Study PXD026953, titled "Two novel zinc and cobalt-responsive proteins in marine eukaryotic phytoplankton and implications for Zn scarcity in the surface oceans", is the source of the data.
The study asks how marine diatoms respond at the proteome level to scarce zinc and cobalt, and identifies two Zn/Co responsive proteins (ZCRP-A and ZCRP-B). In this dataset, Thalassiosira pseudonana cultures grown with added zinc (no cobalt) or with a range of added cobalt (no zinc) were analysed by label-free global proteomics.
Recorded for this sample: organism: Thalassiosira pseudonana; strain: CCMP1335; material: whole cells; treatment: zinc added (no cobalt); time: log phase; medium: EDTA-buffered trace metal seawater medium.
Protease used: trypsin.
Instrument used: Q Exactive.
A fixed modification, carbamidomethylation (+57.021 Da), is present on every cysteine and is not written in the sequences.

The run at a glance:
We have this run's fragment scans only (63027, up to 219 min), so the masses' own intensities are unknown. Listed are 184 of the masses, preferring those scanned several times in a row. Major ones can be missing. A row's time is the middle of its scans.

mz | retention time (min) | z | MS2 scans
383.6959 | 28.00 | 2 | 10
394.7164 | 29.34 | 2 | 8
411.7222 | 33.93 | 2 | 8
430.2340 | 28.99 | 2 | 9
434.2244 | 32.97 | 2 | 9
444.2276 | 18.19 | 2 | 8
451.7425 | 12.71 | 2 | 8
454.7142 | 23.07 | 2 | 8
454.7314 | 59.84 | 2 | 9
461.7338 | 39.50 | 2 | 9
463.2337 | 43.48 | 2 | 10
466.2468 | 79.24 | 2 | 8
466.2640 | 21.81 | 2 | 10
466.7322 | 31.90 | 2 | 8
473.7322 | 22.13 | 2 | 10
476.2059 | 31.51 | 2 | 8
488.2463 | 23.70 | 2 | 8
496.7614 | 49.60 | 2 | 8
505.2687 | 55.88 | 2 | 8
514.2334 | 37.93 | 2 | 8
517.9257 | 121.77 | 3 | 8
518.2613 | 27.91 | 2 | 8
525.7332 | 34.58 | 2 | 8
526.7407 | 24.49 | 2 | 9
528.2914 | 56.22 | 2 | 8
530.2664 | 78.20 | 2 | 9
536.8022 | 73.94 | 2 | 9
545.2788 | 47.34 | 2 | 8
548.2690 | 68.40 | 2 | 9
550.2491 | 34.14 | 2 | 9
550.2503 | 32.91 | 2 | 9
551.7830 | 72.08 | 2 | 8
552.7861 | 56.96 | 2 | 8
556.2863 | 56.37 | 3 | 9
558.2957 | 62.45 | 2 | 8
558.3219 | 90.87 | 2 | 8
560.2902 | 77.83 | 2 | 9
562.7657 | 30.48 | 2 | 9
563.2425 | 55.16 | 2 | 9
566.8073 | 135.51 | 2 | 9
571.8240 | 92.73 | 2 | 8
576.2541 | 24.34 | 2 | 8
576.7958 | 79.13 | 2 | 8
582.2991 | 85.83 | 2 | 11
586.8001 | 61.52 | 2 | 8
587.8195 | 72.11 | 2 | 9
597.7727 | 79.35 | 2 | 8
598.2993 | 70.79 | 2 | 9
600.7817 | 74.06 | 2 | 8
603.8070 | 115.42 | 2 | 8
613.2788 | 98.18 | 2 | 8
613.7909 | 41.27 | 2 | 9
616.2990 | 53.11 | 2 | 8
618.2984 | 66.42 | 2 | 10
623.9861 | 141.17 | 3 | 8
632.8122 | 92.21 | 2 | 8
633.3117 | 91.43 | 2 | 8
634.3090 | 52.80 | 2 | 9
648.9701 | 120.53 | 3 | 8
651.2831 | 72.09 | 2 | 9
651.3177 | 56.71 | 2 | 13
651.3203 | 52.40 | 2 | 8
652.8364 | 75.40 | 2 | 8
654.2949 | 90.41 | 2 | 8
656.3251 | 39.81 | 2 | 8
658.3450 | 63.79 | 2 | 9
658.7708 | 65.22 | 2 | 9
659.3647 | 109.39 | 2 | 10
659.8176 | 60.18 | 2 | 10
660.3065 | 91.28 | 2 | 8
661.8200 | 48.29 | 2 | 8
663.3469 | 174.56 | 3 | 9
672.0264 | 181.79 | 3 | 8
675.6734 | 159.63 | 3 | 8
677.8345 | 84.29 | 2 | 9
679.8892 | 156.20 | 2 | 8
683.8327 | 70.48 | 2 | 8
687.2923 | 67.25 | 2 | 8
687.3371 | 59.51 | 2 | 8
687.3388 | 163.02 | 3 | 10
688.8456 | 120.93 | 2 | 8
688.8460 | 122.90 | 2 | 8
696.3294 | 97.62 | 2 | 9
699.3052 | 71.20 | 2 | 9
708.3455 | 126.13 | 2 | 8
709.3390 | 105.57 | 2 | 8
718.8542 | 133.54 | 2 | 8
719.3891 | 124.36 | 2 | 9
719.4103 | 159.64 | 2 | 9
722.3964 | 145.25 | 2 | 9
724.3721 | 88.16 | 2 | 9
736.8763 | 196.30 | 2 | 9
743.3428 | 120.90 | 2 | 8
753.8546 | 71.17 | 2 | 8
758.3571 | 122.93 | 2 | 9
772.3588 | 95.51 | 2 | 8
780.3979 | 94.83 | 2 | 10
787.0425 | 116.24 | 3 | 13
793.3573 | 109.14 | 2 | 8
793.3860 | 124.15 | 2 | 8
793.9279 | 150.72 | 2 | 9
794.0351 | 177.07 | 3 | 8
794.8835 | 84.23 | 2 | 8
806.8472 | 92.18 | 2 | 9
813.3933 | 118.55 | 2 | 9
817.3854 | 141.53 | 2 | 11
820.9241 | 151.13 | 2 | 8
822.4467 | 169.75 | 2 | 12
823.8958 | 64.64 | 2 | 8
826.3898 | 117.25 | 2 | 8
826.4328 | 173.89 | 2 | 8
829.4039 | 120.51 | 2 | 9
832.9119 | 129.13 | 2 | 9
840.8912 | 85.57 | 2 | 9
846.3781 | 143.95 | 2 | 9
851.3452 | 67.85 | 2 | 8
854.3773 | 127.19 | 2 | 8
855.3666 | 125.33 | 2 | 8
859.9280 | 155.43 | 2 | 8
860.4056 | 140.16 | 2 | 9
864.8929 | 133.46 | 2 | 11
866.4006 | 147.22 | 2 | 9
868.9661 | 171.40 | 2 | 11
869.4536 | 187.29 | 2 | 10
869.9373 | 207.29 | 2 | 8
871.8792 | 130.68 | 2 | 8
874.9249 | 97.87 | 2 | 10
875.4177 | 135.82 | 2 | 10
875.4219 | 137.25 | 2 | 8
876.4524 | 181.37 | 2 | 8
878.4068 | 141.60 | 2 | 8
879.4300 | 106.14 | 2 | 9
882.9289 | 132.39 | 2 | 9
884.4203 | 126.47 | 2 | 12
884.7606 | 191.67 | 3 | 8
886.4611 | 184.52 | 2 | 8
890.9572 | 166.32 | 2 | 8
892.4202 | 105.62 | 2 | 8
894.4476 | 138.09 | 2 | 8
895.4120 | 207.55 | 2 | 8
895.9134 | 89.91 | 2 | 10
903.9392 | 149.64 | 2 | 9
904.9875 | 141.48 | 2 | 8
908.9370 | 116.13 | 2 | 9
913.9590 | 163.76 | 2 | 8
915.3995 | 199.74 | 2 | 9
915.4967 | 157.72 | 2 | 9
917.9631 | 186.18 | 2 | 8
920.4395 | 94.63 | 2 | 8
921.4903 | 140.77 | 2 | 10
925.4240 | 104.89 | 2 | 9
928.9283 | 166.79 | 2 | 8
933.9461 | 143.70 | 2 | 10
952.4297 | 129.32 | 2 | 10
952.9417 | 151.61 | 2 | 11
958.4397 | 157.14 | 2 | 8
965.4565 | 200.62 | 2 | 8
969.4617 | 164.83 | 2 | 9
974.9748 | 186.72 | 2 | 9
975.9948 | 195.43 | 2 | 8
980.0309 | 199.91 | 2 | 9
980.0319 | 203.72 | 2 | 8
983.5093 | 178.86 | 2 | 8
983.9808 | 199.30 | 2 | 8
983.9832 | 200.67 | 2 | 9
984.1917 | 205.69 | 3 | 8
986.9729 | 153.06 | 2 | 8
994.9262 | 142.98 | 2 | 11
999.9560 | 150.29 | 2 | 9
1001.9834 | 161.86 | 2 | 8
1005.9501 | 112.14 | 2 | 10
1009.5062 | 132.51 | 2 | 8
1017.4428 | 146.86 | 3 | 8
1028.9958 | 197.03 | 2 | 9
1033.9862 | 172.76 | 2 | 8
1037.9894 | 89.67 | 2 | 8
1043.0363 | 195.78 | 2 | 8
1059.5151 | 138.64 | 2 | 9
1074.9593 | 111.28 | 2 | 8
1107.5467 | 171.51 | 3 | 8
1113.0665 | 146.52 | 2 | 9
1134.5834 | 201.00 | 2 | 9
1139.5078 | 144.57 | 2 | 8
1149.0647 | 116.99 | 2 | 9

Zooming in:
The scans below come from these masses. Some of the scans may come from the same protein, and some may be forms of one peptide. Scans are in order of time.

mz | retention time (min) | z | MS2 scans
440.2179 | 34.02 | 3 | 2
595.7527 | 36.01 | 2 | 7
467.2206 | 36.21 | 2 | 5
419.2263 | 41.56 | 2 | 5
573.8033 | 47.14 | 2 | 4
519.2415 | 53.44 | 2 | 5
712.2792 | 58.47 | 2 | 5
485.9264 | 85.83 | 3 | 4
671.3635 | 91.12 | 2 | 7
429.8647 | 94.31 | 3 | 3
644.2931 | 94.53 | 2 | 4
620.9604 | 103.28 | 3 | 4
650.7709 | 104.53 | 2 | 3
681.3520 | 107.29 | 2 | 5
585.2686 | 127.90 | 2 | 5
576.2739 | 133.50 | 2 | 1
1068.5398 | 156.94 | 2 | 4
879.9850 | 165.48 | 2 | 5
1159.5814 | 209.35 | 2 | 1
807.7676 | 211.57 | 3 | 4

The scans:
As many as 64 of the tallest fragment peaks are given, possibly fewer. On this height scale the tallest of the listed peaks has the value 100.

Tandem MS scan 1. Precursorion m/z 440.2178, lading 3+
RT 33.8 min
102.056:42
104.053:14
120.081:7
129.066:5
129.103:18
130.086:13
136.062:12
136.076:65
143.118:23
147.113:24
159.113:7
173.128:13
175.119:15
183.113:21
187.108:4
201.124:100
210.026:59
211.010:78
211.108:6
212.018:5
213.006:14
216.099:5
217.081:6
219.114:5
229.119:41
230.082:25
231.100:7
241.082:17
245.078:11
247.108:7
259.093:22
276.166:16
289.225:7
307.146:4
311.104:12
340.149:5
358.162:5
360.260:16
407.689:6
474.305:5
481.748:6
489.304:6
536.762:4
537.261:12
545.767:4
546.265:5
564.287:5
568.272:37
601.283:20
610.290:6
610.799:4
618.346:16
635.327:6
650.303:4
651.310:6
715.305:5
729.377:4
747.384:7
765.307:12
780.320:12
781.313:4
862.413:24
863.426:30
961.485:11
Peaks accounted for:
y1: 147.113
y2: 289.225
y3: 360.260
y4: 489.304
y5: 618.346
y6: 747.384
y7: 862.413
y8: 961.485
y9(2+): 545.767
y10(2+): 610.290
b2: 229.119
b3: 358.162
y1-H2O: 129.103
y1-NH3: 130.086
y6-H2O: 729.377
y9-H2O(2+): 536.762
y10-H2O(2+): 601.283
b2-H2O: 211.108
b3-H2O: 340.149
a2: 201.124
E immonium: 102.056
y9(2+) M+1: 546.265
Candidate sequences:
#1 VEEVDEEEAK(+14.02)K - 0.90
Source protein: HSP90 family member (HSP90_1, B8C637, Thalassiosira pseudonana)

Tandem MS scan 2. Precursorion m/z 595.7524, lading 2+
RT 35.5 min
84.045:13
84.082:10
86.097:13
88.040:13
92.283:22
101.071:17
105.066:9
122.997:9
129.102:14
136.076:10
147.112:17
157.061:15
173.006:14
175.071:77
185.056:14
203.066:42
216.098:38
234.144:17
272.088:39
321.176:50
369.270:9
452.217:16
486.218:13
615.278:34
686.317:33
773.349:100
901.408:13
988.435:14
Peaks accounted for:
y1: 147.112
y2: 234.144
y3: 321.176
y4: 452.217
y5: 615.278
y6: 686.317
y7: 773.349
y8: 901.408
y9: 988.435
b2: 203.066
y1-H2O: 129.102
b2-H2O: 185.056
b3-H2O: 272.088
a1: 88.040
a2: 175.071
int(SQ): 216.098
Q-NH3 immonium: 84.045
K-NH3 immonium: 84.082
Q immonium: 101.071
Y immonium: 136.076
Candidate sequences:
#1 DSSQSAYMSSK - 0.99
Source protein: HSP90 family member (HSP90_1, B8C637, Thalassiosira pseudonana)

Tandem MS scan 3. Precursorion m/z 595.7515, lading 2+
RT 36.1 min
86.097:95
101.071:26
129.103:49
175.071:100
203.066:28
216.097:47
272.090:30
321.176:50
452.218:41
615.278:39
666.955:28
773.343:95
The same precursor as scan 2. Recurring here: scan 2's b2, y3, y4, y5 and y7.
Peaks accounted for:
y3: 321.176
y4: 452.218
y5: 615.278
y7: 773.343
b2: 203.066
y1-H2O: 129.103
b3-H2O: 272.090
a2: 175.071
int(SQ): 216.097
Q immonium: 101.071
Candidate sequences:
#1 DSSQSAYMSSK - 0.99
Source protein: HSP90 family member (HSP90_1, B8C637, Thalassiosira pseudonana)

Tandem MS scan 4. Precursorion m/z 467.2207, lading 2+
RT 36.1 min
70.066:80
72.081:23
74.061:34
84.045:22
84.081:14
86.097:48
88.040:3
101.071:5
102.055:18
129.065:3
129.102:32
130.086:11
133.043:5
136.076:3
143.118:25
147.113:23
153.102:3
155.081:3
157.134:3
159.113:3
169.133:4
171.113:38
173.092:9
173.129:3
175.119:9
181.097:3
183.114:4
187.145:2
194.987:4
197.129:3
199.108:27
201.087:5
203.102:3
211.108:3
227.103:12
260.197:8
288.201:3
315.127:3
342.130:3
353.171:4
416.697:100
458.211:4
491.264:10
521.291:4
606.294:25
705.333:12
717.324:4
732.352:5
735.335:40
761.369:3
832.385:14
Peaks accounted for:
y1: 147.113
y2: 260.197
y4: 491.264
y5: 606.294
y6: 735.335
y7: 832.385
y7(2+): 416.697
b2: 199.108
y1-H2O: 129.102
y1-NH3: 130.086
y6-H2O: 717.324
b2-H2O: 181.097
a1: 74.061
a2: 171.113
precursor-H2O(2+): 458.211
int(PE): 227.103
int(PED): 342.130
P immonium: 70.066
E-H2O immonium: 84.045
K-NH3 immonium: 84.081
L/I immonium: 86.097
D immonium: 88.040
E immonium: 102.055
C(cam) immonium: 133.043
Candidate sequences:
#1 TPEDACLK - 0.99
Source protein: HSP90 family member (HSP90_1, B8C637, Thalassiosira pseudonana)

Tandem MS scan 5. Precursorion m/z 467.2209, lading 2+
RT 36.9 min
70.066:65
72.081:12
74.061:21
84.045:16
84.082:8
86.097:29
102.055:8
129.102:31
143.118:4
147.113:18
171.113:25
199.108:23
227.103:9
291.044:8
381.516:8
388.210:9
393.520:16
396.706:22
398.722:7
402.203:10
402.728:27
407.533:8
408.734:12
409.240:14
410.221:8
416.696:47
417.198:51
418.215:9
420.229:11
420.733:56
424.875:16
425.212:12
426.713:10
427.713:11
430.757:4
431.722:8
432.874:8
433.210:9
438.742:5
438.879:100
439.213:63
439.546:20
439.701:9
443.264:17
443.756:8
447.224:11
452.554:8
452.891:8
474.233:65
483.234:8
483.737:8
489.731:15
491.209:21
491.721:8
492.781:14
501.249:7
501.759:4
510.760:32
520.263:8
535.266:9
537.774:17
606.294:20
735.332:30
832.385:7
The same precursor as scan 4. The peaks in common include that scan's b2, y1, y5, y6, y7 and y7(2+).
Peaks accounted for:
y1: 147.113
y3: 420.229
y5: 606.294
y6: 735.332
y7: 832.385
y7(2+): 416.696
b2: 199.108
y1-H2O: 129.102
y4-NH3: 474.233
a1: 74.061
a2: 171.113
P immonium: 70.066
E-H2O immonium: 84.045
K-NH3 immonium: 84.082
L/I immonium: 86.097
E immonium: 102.055
Candidate sequences:
#1 TPEDACLK - 0.99
Source protein: HSP90 family member (HSP90_1, B8C637, Thalassiosira pseudonana)

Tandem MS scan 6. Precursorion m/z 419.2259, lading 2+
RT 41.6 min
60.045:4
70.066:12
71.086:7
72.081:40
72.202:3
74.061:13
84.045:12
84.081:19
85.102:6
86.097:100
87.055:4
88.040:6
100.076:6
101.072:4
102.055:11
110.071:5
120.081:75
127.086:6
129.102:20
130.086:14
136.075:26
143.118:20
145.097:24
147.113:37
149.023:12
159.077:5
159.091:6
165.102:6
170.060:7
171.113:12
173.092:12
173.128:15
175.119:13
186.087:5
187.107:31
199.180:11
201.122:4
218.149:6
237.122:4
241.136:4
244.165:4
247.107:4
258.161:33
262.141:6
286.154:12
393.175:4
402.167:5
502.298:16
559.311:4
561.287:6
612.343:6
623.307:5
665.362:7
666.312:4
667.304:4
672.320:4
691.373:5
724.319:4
Peaks accounted for:
y1: 147.113
y2: 218.149
y5: 502.298
y6: 665.362
b2: 173.092
b4: 393.175
y1-H2O: 129.102
y1-NH3: 130.086
y2-NH3: 201.122
a2: 145.097
T immonium: 74.061
K-NH3 immonium: 84.081
L/I immonium: 86.097
N immonium: 87.055
Y immonium: 136.075
Candidate sequences:
#1 ATYGNIAK - 0.95
Source protein: Cytochrome b561 bacterial/Ni-hydrogenase domain-containing protein (THAPSDRAFT_9405, B8CB86, Thalassiosira pseudonana)

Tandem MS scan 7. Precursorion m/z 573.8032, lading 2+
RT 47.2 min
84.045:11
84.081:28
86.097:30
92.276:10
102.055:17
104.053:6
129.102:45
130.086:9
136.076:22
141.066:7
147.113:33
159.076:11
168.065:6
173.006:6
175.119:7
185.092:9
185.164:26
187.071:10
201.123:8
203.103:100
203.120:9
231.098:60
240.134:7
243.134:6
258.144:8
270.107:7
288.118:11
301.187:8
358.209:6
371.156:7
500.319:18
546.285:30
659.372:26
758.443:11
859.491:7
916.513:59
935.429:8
Peaks accounted for:
y1: 147.113
y3: 301.187
y4: 358.209
y6: 546.285
y7: 659.372
y8: 758.443
y9: 859.491
y10: 916.513
b2: 231.098
b3: 288.118
y1-H2O: 129.102
y1-NH3: 130.086
b3-H2O: 270.107
b4-H2O: 371.156
a2: 203.103
int(GT-H2O): 141.066
int(GT): 159.076
int(EG): 187.071
int(TV): 201.123
int(GTV-H2O): 240.134
int(GTV): 258.144
E-H2O immonium: 84.045
K-NH3 immonium: 84.081
L/I immonium: 86.097
E immonium: 102.055
Candidate sequences:
#1 TEGTVISTGPGK - 0.99
Source protein: 20 kDa chaperonin, chloroplastic (THAPSDRAFT_24914, B8CCQ7, Thalassiosira pseudonana)

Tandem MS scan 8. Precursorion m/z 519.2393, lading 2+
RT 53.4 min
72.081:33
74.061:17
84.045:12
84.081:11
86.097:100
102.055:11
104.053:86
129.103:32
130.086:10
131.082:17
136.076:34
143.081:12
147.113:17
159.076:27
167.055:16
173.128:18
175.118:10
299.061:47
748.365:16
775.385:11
Peaks accounted for: no ion series assigned
Candidate sequences: no confident match

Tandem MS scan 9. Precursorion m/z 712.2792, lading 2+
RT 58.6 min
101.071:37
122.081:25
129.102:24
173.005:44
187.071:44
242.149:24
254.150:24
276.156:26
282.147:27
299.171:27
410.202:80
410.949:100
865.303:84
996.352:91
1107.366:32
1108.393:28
Peaks accounted for:
y2: 276.156
y7: 865.303
y8: 996.352
b2: 187.071
y1-H2O: 129.102
y9-NH3: 1107.366
b3-H2O: 282.147
b4-H2O: 410.202
int(LQ): 242.149
int(GLQ): 299.171
Q immonium: 101.071
Candidate sequences:
#1 EGLQMDEDDDEK - 0.90
Source protein: HSP90 family member (HSP90_1, B8C637, Thalassiosira pseudonana)

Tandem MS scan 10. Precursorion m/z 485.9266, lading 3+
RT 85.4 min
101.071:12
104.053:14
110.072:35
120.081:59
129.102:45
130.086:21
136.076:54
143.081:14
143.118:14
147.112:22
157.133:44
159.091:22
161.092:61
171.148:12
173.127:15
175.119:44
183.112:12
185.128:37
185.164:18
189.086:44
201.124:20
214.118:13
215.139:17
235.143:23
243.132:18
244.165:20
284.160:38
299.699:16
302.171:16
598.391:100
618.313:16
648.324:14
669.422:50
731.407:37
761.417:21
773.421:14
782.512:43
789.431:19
Peaks accounted for: no ion series assigned
Candidate sequences: unassigned

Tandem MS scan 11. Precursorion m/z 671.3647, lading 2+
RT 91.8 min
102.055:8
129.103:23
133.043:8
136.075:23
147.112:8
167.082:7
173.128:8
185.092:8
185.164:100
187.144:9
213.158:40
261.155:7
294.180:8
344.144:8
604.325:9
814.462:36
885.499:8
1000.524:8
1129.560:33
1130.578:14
Peaks accounted for:
y1: 147.112
y2: 261.155
y5: 604.325
y7: 814.462
y8: 885.499
y9: 1000.524
y10: 1129.560
b2: 213.158
y1-H2O: 129.103
a2: 185.164
int(VED): 344.144
E immonium: 102.055
Candidate sequences:
#1 LVEDAPITIENK - 0.99
Source protein: Arsenite methyltransferase (THAPSDRAFT_7607, B8C702, Thalassiosira pseudonana)

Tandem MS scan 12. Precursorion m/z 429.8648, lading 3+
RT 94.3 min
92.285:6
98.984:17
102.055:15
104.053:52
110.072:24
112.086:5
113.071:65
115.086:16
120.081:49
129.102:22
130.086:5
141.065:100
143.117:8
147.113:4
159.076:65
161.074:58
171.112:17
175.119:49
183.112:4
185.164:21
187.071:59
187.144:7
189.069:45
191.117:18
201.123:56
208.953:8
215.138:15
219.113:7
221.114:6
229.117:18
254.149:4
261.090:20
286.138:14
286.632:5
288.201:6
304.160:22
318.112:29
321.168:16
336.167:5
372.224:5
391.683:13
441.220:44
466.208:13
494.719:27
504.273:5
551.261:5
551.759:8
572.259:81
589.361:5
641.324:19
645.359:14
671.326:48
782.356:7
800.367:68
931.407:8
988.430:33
Peaks accounted for:
y1: 175.119
y2: 304.160
y3: 441.220
y3(2+): 221.114
y4: 572.259
y4(2+): 286.632
y5: 671.326
y5(2+): 336.167
y6: 800.367
y7: 931.407
y7(2+): 466.208
y8: 988.430
y8(2+): 494.719
y9(2+): 551.261
b2: 187.071
y6-H2O: 782.356
y6-H2O(2+): 391.683
a2: 159.076
int(LG-CO): 143.117
int(GM-CO): 161.074
int(LG): 171.112
int(GM): 189.069
int(DL-CO): 201.123
int(DL): 229.117
int(ME): 261.090
int(DLG): 286.138
int(GME): 318.112
E immonium: 102.055
M immonium: 104.053
H immonium: 110.072
R-NH3 immonium: 112.086
Candidate sequences:
#1 ADLGMEVMHER - 0.99
Source protein: Photosystem II protein D1 (psbA, A0T0W2, Thalassiosira pseudonana)

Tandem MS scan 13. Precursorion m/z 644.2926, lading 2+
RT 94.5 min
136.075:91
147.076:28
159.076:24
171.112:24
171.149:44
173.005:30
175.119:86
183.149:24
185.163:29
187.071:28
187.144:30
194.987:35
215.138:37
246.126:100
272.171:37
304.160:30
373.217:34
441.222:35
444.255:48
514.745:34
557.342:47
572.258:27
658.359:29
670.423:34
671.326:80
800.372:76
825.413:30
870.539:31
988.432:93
The same neutral mass as scan 12, at another charge and at about the same time. Recurring here: that scan's b2, y1, y2, y3, y4, y5, y6 and y8.
Peaks accounted for:
y1: 175.119
y2: 304.160
y3: 441.222
y4: 572.258
y5: 671.326
y6: 800.372
y8: 988.432
b2: 187.071
a2: 159.076
Candidate sequences:
#1 ADLGMEVMHER - 0.99
Source protein: Photosystem II protein D1 (psbA, A0T0W2, Thalassiosira pseudonana)
Further peaks fit a co-eluting peptide: ECQSLILAPTR, charge 2, m/z 644.34; its peaks: y3 373.217, y4 444.255, y5 557.342, y6 670.423, y8 870.539

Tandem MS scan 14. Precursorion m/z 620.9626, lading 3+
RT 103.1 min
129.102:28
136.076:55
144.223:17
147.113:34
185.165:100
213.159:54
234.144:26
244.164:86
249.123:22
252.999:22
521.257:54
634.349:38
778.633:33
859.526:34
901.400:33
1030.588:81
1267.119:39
Peaks accounted for:
y1: 147.113
y2: 234.144
y5: 521.257
y6: 634.349
b8: 901.400
y1-H2O: 129.102
Y immonium: 136.076
Candidate sequences:
#1 M(+15.99)DDKQPGIYYITGESK - 0.90
Source protein: HSP90 family member (HSP90_1, B8C637, Thalassiosira pseudonana)

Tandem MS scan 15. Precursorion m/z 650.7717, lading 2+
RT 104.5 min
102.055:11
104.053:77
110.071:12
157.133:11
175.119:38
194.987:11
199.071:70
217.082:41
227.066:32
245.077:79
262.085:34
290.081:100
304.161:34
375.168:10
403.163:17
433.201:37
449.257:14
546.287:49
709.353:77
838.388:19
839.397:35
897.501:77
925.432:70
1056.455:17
Peaks accounted for:
y1: 175.119
y2: 304.161
y3: 433.201
y4: 546.287
y5: 709.353
y6: 838.388
y7: 925.432
y8: 1056.455
b2: 245.077
b2-H2O: 227.066
a1: 102.055
a2: 217.082
M immonium: 104.053
Candidate sequences:
#1 EDMSEYLEER - 0.99
Source protein: HSP90 family member (HSP90_1, B8C637, Thalassiosira pseudonana)

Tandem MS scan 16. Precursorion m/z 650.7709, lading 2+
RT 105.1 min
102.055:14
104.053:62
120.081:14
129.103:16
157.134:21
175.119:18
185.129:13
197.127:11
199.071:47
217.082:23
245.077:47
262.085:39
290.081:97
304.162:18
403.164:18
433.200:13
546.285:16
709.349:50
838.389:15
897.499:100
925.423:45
The same precursor as scan 15. Recurring here: scan 15's b2, y1, y2, y3, y4, y5, y6 and y7.
Peaks accounted for:
y1: 175.119
y2: 304.162
y3: 433.200
y4: 546.285
y5: 709.349
y6: 838.389
y7: 925.423
b2: 245.077
a1: 102.055
a2: 217.082
M immonium: 104.053
Candidate sequences:
#1 EDMSEYLEER - 0.99
Source protein: HSP90 family member (HSP90_1, B8C637, Thalassiosira pseudonana)

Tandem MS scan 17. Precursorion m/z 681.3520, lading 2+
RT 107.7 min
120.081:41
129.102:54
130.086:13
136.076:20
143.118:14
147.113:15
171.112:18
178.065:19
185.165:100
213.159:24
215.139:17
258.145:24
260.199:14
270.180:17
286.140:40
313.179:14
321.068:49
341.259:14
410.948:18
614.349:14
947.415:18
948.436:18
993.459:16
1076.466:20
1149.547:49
Peaks accounted for:
y1: 147.113
y2: 260.199
y8: 993.459
y10: 1149.547
b2: 213.159
b3: 270.180
y1-H2O: 129.102
y1-NH3: 130.086
a2: 185.165
Candidate sequences:
#1 VIGVDMTEEQLK - 0.90
Source protein: Arsenite methyltransferase (THAPSDRAFT_7607, B8C702, Thalassiosira pseudonana)

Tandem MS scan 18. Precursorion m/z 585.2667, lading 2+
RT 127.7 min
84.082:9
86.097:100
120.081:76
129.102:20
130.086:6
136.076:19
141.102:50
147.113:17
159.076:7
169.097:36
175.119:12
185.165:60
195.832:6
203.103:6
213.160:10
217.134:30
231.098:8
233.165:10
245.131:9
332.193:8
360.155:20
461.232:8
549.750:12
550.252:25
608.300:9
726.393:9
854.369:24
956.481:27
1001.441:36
Peaks accounted for:
y1: 147.113
y4: 332.193
y5: 461.232
y6: 608.300
y8: 854.369
y9: 1001.441
y10(2+): 549.750
b2: 169.097
y1-H2O: 129.102
y1-NH3: 130.086
a2: 141.102
int(PF-CO): 217.134
int(PF): 245.131
int(PFD): 360.155
K-NH3 immonium: 84.082
F immonium: 120.081
Candidate sequences:
#1 APFDMFEGGAK - 0.99
Source protein: HSP90 family member (HSP90_1, B8C637, Thalassiosira pseudonana)

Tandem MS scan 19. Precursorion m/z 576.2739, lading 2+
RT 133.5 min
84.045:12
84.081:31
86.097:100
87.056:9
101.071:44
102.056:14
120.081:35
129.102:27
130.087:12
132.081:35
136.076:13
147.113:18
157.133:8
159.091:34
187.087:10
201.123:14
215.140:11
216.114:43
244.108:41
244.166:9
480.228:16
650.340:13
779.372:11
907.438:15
Peaks accounted for:
y1: 147.113
y4: 480.228
y6: 650.340
y7: 779.372
y8: 907.438
b2: 244.108
y1-H2O: 129.102
y1-NH3: 130.087
a2: 216.114
E-H2O immonium: 84.045
K-NH3 immonium: 84.081
L/I immonium: 86.097
Q immonium: 101.071
E immonium: 102.056
W immonium: 159.091
Candidate sequences:
#1 GWQEGLAMMK selected as M+1 - 0.99
Source protein: peptidylprolyl isomerase (THAPSDRAFT_34864, B8C461, Thalassiosira pseudonana)

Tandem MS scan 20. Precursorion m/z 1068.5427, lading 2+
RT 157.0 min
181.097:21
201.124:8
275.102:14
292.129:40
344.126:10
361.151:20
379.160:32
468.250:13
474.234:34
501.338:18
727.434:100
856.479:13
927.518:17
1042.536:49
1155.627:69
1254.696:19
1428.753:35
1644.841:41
Peaks accounted for:
y4: 501.338
y6: 727.434
y7: 856.479
y8: 927.518
y9: 1042.536
y10: 1155.627
y11: 1254.696
y13: 1428.753
y15: 1644.841
b2: 292.129
b3: 379.160
b2-NH3: 275.102
b3-H2O: 361.151
b4-H2O: 474.234
int(SL): 201.124
Candidate sequences:
#1 YQSLTDSSVLDAEPELQIK - 0.99
Source protein: HSP90 family member (HSP90_1, B8C637, Thalassiosira pseudonana)

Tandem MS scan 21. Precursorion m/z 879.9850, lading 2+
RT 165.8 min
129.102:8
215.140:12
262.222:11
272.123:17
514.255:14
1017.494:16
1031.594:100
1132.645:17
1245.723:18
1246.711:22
Peaks accounted for:
y9: 1031.594
y10: 1132.645
y11: 1245.723
b5: 514.255
y1-H2O: 129.102
a2: 215.140
int(DGV): 272.123
Candidate sequences:
#1 EIDGVLTPTNNFVLVK - 0.60
Source protein: 20 kDa chaperonin, chloroplastic (THAPSDRAFT_24914, B8CCQ7, Thalassiosira pseudonana), if the peptide is right

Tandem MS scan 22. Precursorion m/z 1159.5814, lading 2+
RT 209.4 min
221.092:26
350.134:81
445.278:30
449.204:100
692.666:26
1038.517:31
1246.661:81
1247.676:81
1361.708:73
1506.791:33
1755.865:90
Peaks accounted for:
y4: 445.278
y11: 1246.661
y12: 1361.708
b2: 221.092
b3: 350.134
b4: 449.204
Candidate sequences:
#1 GYEVIYMVDPIDEYAIGQLK selected as M+2 - 0.90
Source protein: HSP90 family member (HSP90_1, B8C637, Thalassiosira pseudonana)

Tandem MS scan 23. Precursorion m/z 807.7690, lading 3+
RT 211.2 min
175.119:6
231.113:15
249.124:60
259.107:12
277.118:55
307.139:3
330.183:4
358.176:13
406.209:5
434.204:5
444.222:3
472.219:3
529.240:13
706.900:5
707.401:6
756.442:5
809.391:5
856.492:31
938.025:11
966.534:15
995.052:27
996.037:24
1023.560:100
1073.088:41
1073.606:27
Peaks accounted for: no ion series assigned
Candidate sequences: not identified

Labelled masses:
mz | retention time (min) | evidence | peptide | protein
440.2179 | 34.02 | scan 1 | VEEVDEEEAK(+14.02)K | HSP90 family member (B8C637)
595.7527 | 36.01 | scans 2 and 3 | DSSQSAYMSSK | HSP90 family member (B8C637)
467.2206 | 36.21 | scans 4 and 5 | TPEDACLK | HSP90 family member (B8C637)
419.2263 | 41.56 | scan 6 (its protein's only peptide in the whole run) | ATYGNIAK | Cytochrome b561 bacterial/Ni-hydrogenase domain-containing protein (B8CB86) (rests on one peptide)
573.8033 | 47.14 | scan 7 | TEGTVISTGPGK | 20 kDa chaperonin, chloroplastic (B8CCQ7)
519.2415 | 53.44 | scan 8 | unlabelled | -
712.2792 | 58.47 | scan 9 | EGLQMDEDDDEK | HSP90 family member (B8C637)
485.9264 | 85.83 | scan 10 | unlabelled | -
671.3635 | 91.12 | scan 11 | LVEDAPITIENK | Arsenite methyltransferase (B8C702)
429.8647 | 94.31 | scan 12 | ADLGMEVMHER | psbA
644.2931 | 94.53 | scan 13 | ADLGMEVMHER | psbA
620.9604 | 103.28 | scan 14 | M(+15.99)DDKQPGIYYITGESK | HSP90 family member (B8C637)
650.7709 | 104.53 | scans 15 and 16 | EDMSEYLEER | HSP90 family member (B8C637)
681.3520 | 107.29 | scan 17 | VIGVDMTEEQLK | Arsenite methyltransferase (B8C702)
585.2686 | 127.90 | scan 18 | APFDMFEGGAK | HSP90 family member (B8C637)
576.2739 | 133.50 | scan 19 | GWQEGLAMMK selected as M+1 | peptidylprolyl isomerase (B8C461)
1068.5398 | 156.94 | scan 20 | YQSLTDSSVLDAEPELQIK | HSP90 family member (B8C637)
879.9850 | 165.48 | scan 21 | EIDGVLTPTNNFVLVK (uncertain) | 20 kDa chaperonin, chloroplastic (B8CCQ7), if the peptide is right
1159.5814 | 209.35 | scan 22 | GYEVIYMVDPIDEYAIGQLK selected as M+2 | HSP90 family member (B8C637)
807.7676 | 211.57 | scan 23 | unlabelled | -

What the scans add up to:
- Scans 1, 2, 3, 4, 5, 9, 14, 15, 16, 18, 20 and 22: 9 peptides of HSP90 family member (HSP90_1, B8C637, Thalassiosira pseudonana). These scans cover residues 49-67, 163-170, 181-190, 237-247, 321-331, 460-475, 491-510, 523-534 and 597-607 of its 706 residues.
- Scans 11 and 17: 2 peptides of Arsenite methyltransferase (THAPSDRAFT_7607, B8C702, Thalassiosira pseudonana). These scans cover residues 137-148 and 268-279 of its 406 residues.